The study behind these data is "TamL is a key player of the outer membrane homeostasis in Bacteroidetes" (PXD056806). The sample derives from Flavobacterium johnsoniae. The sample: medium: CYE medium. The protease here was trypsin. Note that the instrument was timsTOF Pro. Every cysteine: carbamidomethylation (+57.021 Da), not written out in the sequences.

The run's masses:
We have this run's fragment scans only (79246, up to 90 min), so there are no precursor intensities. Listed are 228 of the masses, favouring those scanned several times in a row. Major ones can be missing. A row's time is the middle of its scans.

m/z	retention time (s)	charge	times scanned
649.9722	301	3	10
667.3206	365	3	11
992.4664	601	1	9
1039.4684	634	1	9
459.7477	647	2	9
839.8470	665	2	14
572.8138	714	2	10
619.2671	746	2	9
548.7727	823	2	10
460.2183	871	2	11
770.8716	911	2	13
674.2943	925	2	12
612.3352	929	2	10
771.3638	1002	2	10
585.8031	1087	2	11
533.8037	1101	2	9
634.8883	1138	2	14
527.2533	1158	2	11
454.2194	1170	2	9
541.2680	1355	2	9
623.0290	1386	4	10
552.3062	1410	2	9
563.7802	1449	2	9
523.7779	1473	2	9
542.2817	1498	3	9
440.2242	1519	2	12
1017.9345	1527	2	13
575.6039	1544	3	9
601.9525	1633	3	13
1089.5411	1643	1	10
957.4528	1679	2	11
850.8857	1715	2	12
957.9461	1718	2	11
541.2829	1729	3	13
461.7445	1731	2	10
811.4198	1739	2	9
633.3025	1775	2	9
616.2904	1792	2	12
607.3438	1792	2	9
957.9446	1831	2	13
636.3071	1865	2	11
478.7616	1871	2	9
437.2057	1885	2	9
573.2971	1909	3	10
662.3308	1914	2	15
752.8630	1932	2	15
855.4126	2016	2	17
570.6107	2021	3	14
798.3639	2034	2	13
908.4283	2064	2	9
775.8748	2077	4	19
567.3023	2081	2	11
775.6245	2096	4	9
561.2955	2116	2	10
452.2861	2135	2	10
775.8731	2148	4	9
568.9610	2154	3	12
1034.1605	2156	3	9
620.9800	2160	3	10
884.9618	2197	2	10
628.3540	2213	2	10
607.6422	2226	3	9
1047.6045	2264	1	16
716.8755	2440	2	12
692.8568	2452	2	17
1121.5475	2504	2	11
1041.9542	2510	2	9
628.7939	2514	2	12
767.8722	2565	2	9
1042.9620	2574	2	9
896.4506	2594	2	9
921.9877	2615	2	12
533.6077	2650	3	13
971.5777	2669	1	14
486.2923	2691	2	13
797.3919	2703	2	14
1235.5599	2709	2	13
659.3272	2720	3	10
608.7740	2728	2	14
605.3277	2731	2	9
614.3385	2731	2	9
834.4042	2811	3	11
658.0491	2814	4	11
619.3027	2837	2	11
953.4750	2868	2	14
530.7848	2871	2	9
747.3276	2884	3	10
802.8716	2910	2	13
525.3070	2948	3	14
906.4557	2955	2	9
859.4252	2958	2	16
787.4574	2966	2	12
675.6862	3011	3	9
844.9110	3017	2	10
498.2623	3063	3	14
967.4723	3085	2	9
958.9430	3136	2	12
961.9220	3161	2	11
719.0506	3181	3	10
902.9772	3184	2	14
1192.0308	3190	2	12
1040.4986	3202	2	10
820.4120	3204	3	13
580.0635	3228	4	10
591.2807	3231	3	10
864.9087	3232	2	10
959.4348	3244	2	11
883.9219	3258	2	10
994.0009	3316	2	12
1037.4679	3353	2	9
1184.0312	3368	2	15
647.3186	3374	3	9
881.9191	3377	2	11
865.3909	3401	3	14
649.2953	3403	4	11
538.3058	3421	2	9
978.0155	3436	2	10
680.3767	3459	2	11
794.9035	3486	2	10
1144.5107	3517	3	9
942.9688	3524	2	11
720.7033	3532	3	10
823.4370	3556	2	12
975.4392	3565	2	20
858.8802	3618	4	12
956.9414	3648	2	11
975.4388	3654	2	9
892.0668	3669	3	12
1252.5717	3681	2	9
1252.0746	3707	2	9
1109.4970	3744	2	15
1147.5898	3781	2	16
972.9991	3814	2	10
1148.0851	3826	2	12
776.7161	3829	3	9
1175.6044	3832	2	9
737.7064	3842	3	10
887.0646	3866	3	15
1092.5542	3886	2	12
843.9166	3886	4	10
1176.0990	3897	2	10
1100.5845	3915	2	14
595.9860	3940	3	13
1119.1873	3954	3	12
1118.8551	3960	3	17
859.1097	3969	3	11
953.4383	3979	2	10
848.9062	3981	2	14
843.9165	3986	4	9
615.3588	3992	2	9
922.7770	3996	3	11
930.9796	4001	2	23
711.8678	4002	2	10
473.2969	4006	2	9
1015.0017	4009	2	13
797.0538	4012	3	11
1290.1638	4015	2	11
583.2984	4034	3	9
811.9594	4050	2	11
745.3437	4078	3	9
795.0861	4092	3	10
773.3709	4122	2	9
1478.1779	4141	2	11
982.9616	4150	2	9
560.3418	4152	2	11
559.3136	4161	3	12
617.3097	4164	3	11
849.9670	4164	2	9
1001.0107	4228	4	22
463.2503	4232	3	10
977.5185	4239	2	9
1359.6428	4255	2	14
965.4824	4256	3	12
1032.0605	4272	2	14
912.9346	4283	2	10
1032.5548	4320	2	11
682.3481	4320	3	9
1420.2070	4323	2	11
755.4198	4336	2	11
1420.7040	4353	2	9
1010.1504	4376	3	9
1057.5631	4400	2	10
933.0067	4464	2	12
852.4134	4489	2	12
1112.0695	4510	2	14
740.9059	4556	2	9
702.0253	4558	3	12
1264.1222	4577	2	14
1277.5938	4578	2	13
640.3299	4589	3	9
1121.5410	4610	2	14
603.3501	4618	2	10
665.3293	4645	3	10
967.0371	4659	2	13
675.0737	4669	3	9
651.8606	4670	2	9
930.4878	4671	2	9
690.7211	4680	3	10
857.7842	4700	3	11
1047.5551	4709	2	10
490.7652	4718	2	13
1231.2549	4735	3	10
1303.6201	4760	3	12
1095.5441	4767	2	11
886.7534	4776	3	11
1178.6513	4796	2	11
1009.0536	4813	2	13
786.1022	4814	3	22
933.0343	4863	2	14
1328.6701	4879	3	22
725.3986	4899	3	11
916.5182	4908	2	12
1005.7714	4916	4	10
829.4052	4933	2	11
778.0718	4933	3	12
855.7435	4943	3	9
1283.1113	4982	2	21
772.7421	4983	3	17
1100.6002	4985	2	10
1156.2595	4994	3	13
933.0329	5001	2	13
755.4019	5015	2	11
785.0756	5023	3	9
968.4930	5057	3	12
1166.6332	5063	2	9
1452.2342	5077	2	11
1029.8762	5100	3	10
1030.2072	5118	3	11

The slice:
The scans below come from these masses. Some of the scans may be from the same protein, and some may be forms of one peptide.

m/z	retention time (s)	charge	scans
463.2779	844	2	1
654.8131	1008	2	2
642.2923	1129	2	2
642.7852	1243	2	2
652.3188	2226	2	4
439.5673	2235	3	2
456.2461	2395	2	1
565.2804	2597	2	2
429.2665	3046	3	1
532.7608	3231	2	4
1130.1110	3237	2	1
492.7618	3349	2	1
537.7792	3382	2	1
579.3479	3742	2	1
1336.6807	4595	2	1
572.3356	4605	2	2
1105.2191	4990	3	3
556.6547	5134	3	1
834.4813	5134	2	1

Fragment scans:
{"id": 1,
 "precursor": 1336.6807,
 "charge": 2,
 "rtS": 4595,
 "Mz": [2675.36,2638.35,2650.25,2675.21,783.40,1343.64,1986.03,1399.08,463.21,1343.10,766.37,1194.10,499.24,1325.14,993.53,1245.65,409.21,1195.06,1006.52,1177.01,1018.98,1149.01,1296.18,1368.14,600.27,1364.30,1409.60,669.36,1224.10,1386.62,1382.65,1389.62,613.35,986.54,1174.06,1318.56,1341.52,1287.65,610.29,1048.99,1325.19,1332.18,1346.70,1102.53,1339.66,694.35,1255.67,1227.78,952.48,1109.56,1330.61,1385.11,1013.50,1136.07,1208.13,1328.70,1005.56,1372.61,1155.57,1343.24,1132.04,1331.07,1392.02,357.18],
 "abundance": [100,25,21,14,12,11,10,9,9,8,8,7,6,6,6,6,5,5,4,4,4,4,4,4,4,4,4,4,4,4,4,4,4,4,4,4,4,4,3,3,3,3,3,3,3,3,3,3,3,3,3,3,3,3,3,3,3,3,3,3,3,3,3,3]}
Annotation: y5 at 610.29, y8 at 952.48, b8 at 669.36, b9 at 783.40, b13 at 1255.67, b9-NH3 at 766.37
What it could be:
#1 LIGADAAGNPIYVGPDPVLTQFSDNK (confidence 0.90)

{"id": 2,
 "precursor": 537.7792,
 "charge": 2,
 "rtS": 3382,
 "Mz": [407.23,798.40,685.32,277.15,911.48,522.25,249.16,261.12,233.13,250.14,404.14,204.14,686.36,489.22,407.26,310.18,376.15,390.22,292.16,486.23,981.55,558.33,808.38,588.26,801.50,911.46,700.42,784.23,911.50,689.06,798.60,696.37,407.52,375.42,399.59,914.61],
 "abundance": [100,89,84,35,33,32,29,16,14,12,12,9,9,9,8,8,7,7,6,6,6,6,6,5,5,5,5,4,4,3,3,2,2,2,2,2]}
Annotation: y2 at 310.18, y3 at 407.23, y4 at 522.25, y5 at 685.32, y6 at 798.40, y7 at 911.48, b2 at 277.15, y2-H2O at 292.16, a2 at 249.16, internal PY-CO at 233.13, internal PY at 261.12, internal YDP at 376.15
What it could be:
#1 YLIYDPYK (confidence 0.99)

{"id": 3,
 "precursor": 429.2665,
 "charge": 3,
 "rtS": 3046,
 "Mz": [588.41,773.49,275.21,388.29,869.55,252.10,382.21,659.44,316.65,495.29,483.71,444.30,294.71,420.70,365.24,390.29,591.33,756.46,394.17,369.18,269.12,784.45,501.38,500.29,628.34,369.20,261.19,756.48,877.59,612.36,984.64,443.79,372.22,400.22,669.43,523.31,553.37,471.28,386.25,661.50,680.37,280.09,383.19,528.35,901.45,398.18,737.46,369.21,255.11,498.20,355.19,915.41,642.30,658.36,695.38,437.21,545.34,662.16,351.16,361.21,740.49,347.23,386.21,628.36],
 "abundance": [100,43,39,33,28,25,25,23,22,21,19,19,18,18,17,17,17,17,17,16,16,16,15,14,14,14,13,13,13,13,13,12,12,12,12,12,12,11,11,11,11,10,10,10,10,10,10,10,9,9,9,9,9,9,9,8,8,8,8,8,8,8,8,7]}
Annotation: y2 at 275.21, y3 at 388.29, y4 at 501.38, y5 at 588.41, y5++ at 294.71, y6 at 659.44, y7 at 773.49, y8++ at 443.79, b4 at 400.22, y7-NH3 at 756.46, y8-NH3 at 869.55, b4-H2O at 382.21, b4-NH3 at 383.19, b5-H2O at 495.29, b7-H2O at 680.37, internal LNAS at 386.21
What it could be:
#1 QSALLNASILKK (confidence 0.99)

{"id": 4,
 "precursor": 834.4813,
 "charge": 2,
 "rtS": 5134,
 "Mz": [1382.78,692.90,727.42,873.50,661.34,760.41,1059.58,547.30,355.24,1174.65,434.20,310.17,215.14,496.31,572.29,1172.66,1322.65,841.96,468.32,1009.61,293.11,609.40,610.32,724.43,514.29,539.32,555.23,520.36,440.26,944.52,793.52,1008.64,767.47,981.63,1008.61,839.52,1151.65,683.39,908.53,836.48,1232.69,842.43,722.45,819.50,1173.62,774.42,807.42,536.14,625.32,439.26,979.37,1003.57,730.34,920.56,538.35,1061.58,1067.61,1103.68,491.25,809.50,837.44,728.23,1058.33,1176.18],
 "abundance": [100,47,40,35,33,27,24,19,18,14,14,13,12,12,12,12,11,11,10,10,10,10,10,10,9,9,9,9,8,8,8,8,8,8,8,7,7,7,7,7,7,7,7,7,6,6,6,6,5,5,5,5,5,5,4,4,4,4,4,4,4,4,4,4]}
Annotation: y4 at 547.30, y5 at 661.34, y6 at 760.41, y7 at 873.50, y8 at 944.52, y9 at 1059.58, y10 at 1172.66, y12 at 1382.78, y13++ at 727.42, b2 at 215.14, b5 at 496.31, b6 at 609.40, b7 at 724.43, b9 at 908.53, y12-NH3++ at 683.39, a5 at 468.32
What it could be:
#1 TLAPLIDALVNLVCR (confidence 0.99)

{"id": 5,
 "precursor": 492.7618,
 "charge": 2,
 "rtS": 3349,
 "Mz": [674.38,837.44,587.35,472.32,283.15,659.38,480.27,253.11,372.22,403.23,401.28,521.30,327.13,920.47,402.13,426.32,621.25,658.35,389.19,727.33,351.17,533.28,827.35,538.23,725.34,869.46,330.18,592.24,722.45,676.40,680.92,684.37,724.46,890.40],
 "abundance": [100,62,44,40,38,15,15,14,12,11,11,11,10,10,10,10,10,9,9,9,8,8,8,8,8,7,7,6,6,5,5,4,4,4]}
Annotation: y3 at 401.28, y4 at 472.32, y5 at 587.35, y6 at 674.38, y7 at 837.44, a2 at 283.15
What it could be:
#1 FYSDAIIR (confidence 0.99)

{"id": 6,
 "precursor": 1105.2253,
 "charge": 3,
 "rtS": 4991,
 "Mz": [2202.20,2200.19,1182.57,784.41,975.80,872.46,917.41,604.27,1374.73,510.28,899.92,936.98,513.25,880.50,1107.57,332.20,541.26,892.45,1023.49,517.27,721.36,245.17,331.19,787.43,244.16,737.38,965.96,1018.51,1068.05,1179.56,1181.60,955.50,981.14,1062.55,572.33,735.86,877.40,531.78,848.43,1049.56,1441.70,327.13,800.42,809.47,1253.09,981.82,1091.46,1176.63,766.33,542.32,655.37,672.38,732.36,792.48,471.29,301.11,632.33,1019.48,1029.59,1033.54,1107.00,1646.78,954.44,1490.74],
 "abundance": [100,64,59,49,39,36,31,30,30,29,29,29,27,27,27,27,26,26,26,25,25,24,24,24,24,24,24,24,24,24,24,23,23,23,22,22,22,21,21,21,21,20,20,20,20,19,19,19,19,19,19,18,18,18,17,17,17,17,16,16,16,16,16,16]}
Annotation: y6 at 572.33, y8 at 784.41, y10 at 1018.51, y11 at 1181.60, y13 at 1441.70, y13++ at 721.36, y17++ at 899.92, y23++ at 1179.56, y24++ at 1253.09, b8 at 809.47, y21-NH3++ at 1107.00
What it could be:
#1 ELIPAVSVFAGANFVGADNPYYFSPDGAISPK (confidence 0.90)

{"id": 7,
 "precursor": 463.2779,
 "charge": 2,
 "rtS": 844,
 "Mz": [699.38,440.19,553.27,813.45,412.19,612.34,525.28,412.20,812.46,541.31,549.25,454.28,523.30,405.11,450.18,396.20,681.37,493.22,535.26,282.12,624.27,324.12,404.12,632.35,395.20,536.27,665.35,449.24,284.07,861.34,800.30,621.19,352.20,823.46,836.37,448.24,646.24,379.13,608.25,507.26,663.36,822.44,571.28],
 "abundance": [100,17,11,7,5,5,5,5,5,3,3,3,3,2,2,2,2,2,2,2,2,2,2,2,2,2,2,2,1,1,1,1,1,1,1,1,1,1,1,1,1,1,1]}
Annotation: y4 at 454.28, y5 at 541.31, y6 at 612.34, y7 at 699.38, y8 at 812.46, y5-H2O at 523.30, y7-H2O at 681.37, internal SGH at 282.12, internal SGHI at 395.20
What it could be:
#1 LISASGHIK (confidence 0.99)

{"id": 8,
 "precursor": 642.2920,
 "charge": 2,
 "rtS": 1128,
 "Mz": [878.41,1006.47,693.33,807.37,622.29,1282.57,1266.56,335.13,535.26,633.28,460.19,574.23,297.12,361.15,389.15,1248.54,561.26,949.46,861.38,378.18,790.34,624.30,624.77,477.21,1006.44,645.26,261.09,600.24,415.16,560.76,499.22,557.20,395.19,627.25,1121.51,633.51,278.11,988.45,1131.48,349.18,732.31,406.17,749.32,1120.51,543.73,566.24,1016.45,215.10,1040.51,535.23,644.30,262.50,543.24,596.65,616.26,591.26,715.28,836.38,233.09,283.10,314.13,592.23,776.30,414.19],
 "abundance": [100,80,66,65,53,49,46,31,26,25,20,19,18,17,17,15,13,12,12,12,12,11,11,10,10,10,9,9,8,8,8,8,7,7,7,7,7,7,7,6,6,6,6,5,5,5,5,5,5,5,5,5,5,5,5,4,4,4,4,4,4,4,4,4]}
Annotation: y3 at 349.18, y4 at 535.26, y5 at 622.29, y6 at 693.33, y7 at 807.37, y8 at 878.41, y9 at 949.46, y10 at 1006.47, y11 at 1120.51, y11++ at 560.76, b2 at 278.11, b3 at 335.13, b4 at 406.17, b5 at 477.21, b6 at 591.26, b8 at 749.32, y7-NH3 at 790.34, y7-H2O++ at 395.19, y8-NH3 at 861.38, y10-H2O at 988.45, b2-NH3 at 261.09, b4-NH3 at 389.15, b5-NH3 at 460.19, b6-NH3 at 574.23, b7-NH3 at 645.26, a4 at 378.18, parent-H2O++ at 633.28, internal SWS at 361.15, y11 iso1 at 1121.51
What it could be:
#1 YNGAANASWSSR (confidence 0.99)

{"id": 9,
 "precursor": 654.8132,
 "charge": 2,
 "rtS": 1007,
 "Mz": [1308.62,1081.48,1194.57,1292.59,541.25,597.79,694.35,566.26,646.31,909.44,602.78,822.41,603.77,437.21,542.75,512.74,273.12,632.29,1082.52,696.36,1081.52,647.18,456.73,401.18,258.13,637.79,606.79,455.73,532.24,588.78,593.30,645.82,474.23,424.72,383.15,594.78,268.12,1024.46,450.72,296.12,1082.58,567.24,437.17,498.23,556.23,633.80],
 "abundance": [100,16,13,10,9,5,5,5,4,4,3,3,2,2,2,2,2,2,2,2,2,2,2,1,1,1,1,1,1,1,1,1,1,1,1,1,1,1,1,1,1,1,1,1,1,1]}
Annotation: y3 at 437.21, y4 at 566.26, y5 at 694.35, y6 at 822.41, y7 at 909.44, y8 at 1024.46, y8++ at 512.74, y9 at 1081.48, y9++ at 541.25, y10 at 1194.57, y10++ at 597.79, y2-NH3 at 273.12, y9-H2O++ at 532.24, y10-H2O++ at 588.78, b3-NH3 at 268.12, b4-NH3 at 383.15, parent-H2O++ at 645.82, parent-NH3++ at 646.31, parent at 1308.62
What it could be:
#1 NLGDSQKEFDR (confidence 0.99)

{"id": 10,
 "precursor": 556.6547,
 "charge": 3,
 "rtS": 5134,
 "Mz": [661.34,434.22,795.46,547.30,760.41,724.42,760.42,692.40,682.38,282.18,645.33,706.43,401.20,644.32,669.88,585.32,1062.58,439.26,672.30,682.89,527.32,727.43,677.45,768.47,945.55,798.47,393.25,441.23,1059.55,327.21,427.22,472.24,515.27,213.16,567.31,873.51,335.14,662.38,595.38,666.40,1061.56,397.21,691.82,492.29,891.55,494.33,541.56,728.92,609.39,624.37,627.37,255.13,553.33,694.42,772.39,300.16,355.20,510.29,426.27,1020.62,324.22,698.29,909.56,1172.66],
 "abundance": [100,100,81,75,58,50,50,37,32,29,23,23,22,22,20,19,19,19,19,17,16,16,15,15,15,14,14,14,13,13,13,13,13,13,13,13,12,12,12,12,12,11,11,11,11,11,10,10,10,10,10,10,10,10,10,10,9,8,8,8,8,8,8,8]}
The same neutral mass as scan 4, in a different charge state and at about the same time. Recurring here: scan 4's b7, y4, y5, y6, y7, y9, y10 and y13++.
Annotation: y2 at 335.14, y3 at 434.22, y4 at 547.30, y5 at 661.34, y6 at 760.42, y7 at 873.51, y9 at 1059.55, y10 at 1172.66, y13++ at 727.43, b6 at 609.39, b7 at 724.42, b8 at 795.46, y5-NH3 at 644.32, y12-H2O++ at 682.89, internal LV at 213.16, internal LAP at 282.18, internal PLI at 324.22, internal VNLV at 426.27, internal PLID at 439.26
What it could be:
#1 TLAPLIDALVNLVCR (confidence 0.99)

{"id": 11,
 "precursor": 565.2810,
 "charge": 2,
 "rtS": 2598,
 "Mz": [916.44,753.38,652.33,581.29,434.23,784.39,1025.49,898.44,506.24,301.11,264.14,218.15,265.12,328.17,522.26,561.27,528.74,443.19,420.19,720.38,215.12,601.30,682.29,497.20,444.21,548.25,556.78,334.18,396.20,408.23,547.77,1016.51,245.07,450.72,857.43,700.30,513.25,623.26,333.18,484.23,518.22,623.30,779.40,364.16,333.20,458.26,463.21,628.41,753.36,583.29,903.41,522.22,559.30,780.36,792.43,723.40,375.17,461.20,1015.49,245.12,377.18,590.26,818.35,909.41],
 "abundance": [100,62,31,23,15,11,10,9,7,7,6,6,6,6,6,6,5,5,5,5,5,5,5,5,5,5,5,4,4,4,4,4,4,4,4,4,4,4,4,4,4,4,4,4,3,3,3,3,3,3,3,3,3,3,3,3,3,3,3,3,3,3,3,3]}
Annotation: y2 at 218.15, y3 at 333.18, y4 at 434.23, y5 at 581.29, y6 at 652.33, y7 at 753.38, y8 at 916.44, y9 at 1015.49, b3 at 377.18, y8-H2O at 898.44, b4-NH3 at 461.20, b7-NH3 at 780.36, parent-NH3++ at 556.78, internal YT at 265.12
What it could be:
#1 NVYTAFTDAK (confidence 0.99)

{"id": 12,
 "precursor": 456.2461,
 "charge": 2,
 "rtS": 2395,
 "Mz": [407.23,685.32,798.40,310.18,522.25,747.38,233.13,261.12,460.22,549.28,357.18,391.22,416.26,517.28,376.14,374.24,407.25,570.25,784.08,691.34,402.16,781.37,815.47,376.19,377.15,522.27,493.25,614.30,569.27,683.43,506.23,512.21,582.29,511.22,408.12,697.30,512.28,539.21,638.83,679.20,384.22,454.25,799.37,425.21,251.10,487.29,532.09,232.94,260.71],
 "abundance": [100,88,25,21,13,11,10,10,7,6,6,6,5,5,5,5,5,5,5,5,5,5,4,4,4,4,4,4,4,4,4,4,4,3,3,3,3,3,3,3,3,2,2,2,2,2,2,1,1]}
Relative to scan 2, the neutral mass is about 163.07 Da lighter. Shared peaks include that scan's y2, y3, y4, y5 and y6.
Annotation: y2 at 310.18, y3 at 407.23, y4 at 522.25, y5 at 685.32, y6 at 798.40, b6-H2O at 747.38, internal PY at 261.12, internal YDPY at 539.21
What it could be:
#1 LIYDPYK (confidence 0.99)

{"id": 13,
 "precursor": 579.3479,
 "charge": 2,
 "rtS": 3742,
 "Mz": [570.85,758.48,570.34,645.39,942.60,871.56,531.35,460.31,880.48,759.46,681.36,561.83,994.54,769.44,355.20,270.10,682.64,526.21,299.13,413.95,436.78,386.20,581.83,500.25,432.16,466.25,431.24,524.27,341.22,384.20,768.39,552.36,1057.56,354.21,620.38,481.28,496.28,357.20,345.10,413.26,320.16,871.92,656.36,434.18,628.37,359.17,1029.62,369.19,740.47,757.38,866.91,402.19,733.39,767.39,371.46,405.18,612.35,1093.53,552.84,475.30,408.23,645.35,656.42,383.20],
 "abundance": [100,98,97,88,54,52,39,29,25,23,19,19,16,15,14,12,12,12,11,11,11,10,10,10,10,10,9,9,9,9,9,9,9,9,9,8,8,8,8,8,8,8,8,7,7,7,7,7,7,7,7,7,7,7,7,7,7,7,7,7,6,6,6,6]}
Relative to scan 3, the neutral mass is about 128.10 Da lighter. Shifted by that mass: scan 3's y5 to 460.31 (y4 here), y6 to 531.35 (y5 here), y7 to 645.39 (y6 here).
Annotation: y4 at 460.31, y5 at 531.35, y6 at 645.39, y7 at 758.48, y8 at 871.56, y9 at 942.60, y10 at 1029.62, y6-NH3 at 628.37, y7-H2O at 740.47, b3-NH3 at 270.10, b5-NH3 at 496.28, b7-NH3 at 681.36, b8-NH3 at 768.39, b9-H2O at 880.48, parent-H2O++ at 570.34, internal LLN at 341.22, internal LNAS at 386.20, parent-H2O++ iso1 at 570.85
What it could be:
#1 QSALLNASILK (confidence 0.99)

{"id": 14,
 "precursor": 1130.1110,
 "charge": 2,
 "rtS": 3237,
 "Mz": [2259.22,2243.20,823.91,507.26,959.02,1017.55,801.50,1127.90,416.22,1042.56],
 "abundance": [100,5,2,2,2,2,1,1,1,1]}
Annotation: y7 at 801.50, y9 at 1017.55, y17++ at 959.02, b10 at 1042.56, parent at 2259.22
What it could be:
#1 ATVATDKQNITVSENNLLISK (confidence 0.60)

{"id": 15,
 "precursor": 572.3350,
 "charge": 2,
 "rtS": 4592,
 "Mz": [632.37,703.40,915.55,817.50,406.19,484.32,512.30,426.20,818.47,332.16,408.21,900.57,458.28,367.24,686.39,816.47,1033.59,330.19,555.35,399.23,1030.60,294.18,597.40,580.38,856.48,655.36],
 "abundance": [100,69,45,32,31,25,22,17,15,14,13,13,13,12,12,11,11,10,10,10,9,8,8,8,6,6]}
Annotation: y4 at 406.19, y6 at 632.37, y7 at 703.40, y8 at 816.47, y9 at 915.55, y9++ at 458.28, y10 at 1030.60, b5 at 512.30, internal DVLA at 399.23
What it could be:
#1 IDVLALIGN(+0.98)SK (confidence 0.95)

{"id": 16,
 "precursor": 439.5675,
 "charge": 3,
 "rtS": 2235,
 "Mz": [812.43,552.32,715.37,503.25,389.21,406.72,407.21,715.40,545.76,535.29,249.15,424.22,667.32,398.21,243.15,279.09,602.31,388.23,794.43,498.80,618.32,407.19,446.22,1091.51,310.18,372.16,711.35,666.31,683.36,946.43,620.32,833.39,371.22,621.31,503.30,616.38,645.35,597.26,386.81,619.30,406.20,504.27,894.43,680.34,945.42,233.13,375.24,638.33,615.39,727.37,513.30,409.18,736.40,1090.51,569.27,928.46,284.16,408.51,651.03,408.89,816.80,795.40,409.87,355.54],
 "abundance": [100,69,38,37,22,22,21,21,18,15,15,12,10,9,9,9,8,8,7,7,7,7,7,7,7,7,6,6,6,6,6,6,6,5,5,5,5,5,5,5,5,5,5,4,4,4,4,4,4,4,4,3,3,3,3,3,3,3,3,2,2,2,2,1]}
Compared with scan 12, this peptide measures about 405.20 Da heavier. The peaks in common include scan 12's y2. Moved by the same mass: that scan's y3 to 812.43 (y6 here), y5 to 1090.51 (y8 here).
Annotation: y2 at 310.18, y3 at 424.22, y4 at 552.32, y5 at 715.37, y6 at 812.43, y6++ at 406.72, y8 at 1090.51, y8++ at 545.76, b5 at 602.31, y3-NH3 at 407.19, y4-NH3 at 535.29, y6-NH3 at 795.40, y6-NH3++ at 398.21, internal KN at 243.15, internal YKNY at 569.27
What it could be:
#1 LIYDPYKNYK (confidence 0.99)

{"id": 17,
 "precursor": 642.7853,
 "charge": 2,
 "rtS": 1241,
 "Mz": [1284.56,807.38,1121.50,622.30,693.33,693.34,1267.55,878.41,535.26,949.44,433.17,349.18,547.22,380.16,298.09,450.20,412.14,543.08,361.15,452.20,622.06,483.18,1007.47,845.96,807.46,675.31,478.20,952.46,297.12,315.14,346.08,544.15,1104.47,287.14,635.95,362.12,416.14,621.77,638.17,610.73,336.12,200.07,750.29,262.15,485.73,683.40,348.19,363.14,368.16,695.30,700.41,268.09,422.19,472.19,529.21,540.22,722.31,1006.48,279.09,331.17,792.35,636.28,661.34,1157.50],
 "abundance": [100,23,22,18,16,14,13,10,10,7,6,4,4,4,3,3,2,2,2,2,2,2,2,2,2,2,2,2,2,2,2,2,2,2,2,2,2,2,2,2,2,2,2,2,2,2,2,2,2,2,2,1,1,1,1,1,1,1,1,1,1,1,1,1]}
Relative to scan 8, the neutral mass is about 0.99 Da heavier. Recurring here: that scan's y3, y4, y5, y6, y7, y8, y9 and y10. Shifted by that mass: that scan's b2 to 279.09, b3 to 336.12, b5 to 478.20, y11 to 1121.50.
Annotation: y3 at 349.18, y4 at 535.26, y5 at 622.30, y6 at 693.33, y7 at 807.38, y8 at 878.41, y9 at 949.44, y10 at 1006.48, y11 at 1121.50, b2 at 279.09, b3 at 336.12, b5 at 478.20, y3-H2O at 331.17, y6-H2O at 675.31, y11-NH3 at 1104.47, a5 at 450.20, parent at 1284.56, internal SWS at 361.15
What it could be:
#1 YN(+0.98)GAANASWSSR (confidence 0.99)

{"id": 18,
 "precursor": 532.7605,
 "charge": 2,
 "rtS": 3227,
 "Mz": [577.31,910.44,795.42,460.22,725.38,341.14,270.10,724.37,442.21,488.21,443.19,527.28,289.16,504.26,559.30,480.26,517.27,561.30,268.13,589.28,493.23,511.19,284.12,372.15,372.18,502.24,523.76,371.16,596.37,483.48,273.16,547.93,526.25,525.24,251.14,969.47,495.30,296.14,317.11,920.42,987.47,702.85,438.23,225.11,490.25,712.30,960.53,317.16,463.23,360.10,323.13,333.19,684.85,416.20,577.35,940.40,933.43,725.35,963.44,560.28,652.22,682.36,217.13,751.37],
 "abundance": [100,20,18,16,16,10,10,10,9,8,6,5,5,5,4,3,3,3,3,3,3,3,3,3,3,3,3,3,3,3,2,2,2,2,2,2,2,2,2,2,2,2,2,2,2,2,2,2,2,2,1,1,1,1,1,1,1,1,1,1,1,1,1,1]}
Annotation: y3 at 333.19, y4 at 480.26, y5 at 577.31, y6 at 724.37, y7 at 795.42, y8 at 910.44, b4 at 341.14, b5 at 488.21, y4-NH3 at 463.23, y5-H2O at 559.30, y5-NH3 at 560.28, b4-H2O at 323.13, a5 at 460.22, parent-H2O++ at 523.76, internal PDA at 284.12
What it could be:
#1 GPDAFPFTGR (confidence 0.99)

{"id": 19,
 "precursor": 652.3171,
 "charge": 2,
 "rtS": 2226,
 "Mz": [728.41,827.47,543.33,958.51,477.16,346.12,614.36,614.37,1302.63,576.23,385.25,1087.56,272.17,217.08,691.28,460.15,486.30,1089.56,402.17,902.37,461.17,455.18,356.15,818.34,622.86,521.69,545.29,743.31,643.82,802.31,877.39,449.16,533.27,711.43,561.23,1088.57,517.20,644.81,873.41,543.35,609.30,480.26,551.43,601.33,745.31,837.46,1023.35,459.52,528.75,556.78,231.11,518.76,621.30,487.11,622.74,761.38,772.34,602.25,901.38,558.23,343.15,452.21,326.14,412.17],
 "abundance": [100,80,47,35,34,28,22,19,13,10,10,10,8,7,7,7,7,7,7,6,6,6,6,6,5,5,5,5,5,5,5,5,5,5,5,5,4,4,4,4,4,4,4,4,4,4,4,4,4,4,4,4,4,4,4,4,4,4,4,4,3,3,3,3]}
Annotation: y2 at 272.17, y3 at 385.25, y4 at 486.30, y5 at 543.33, y6 at 614.37, y7 at 728.41, y8 at 827.47, y9 at 958.51, y10 at 1087.56, b2 at 217.08, b3 at 346.12, b4 at 477.16, b5 at 576.23, b8 at 818.34, b5-H2O at 558.23, b7-H2O at 743.31, b9-H2O at 901.38, b9-NH3 at 902.37
What it could be:
#1 SEEMVNAGTIPR (confidence 0.99)

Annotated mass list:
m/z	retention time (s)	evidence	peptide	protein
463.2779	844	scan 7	LISASGHIK	NADH-quinone oxidoreductase subunit F (A0A1M5H632)
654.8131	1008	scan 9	NLGDSQKEFDR	Glyceraldehyde-3-phosphate dehydrogenase (NADP+) (A0A1M5J9N3)
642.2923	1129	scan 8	YNGAANASWSSR	Succinate dehydrogenase / fumarate reductase cytochrome b subunit (A0A1M5S6T2)
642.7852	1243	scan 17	YN(+0.98)GAANASWSSR	Succinate dehydrogenase / fumarate reductase cytochrome b subunit (A0A1M5S6T2)
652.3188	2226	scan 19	SEEMVNAGTIPR	Outer membrane efflux protein (A5FJB2)
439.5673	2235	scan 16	LIYDPYKNYK	Putative MetA-pathway of phenol degradation (A0A1M5NYD2)
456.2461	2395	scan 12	LIYDPYK	Putative MetA-pathway of phenol degradation (A0A1M5NYD2)
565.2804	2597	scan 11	NVYTAFTDAK	Outer membrane efflux protein (A5FJB2)
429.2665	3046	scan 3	QSALLNASILKK	Succinate dehydrogenase / fumarate reductase cytochrome b subunit (A0A1M5S6T2)
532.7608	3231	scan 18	GPDAFPFTGR	Glyceraldehyde-3-phosphate dehydrogenase (NADP+) (A0A1M5J9N3)
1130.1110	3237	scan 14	ATVATDKQNITVSENNLLISK (uncertain)	Outer membrane efflux protein (A5FJB2), if the peptide is right
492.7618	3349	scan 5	FYSDAIIR	Putative MetA-pathway of phenol degradation (A0A1M5NYD2)
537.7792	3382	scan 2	YLIYDPYK	Putative MetA-pathway of phenol degradation (A0A1M5NYD2)
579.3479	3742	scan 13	QSALLNASILK	Succinate dehydrogenase / fumarate reductase cytochrome b subunit (A0A1M5S6T2)
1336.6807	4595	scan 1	LIGADAAGNPIYVGPDPVLTQFSDNK	Outer membrane efflux protein (A5FJB2)
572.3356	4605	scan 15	IDVLALIGN(+0.98)SK	Glyceraldehyde-3-phosphate dehydrogenase (NADP+) (A0A1M5J9N3)
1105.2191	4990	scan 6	ELIPAVSVFAGANFVGADNPYYFSPDGAISPK	Putative MetA-pathway of phenol degradation (A0A1M5NYD2)
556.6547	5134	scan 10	TLAPLIDALVNLVCR	Glyceraldehyde-3-phosphate dehydrogenase (NADP+) (A0A1M5J9N3)
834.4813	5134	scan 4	TLAPLIDALVNLVCR	Glyceraldehyde-3-phosphate dehydrogenase (NADP+) (A0A1M5J9N3)

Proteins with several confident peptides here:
- Scans 1, 11 and 19: 3 peptides of Outer membrane efflux protein (Fjoh_1671, A5FJB2). These scans cover residues 174-185, 302-327 and 373-382 of its 461 residues. Scan 14 may belong here too.
- Scans 2, 5, 6, 12 and 16: 5 peptides of Putative MetA-pathway of phenol degradation (SAMN05444388_105168, A0A1M5NYD2). These scans cover residues 129-139, 157-188 and 247-254 of its 333 residues.
- Scans 3, 8, 13 and 17: 3 peptides of Succinate dehydrogenase / fumarate reductase cytochrome b subunit (SAMN05444388_109142, A0A1M5S6T2). These scans cover residues 3-14 and 95-106 of its 221 residues.
- Scans 4, 9, 10, 15 and 18: 4 peptides of Glyceraldehyde-3-phosphate dehydrogenase (NADP+) (SAMN05444388_102438, A0A1M5J9N3). These scans cover residues 116-126, 241-251, 440-454 and 464-473 of its 526 residues.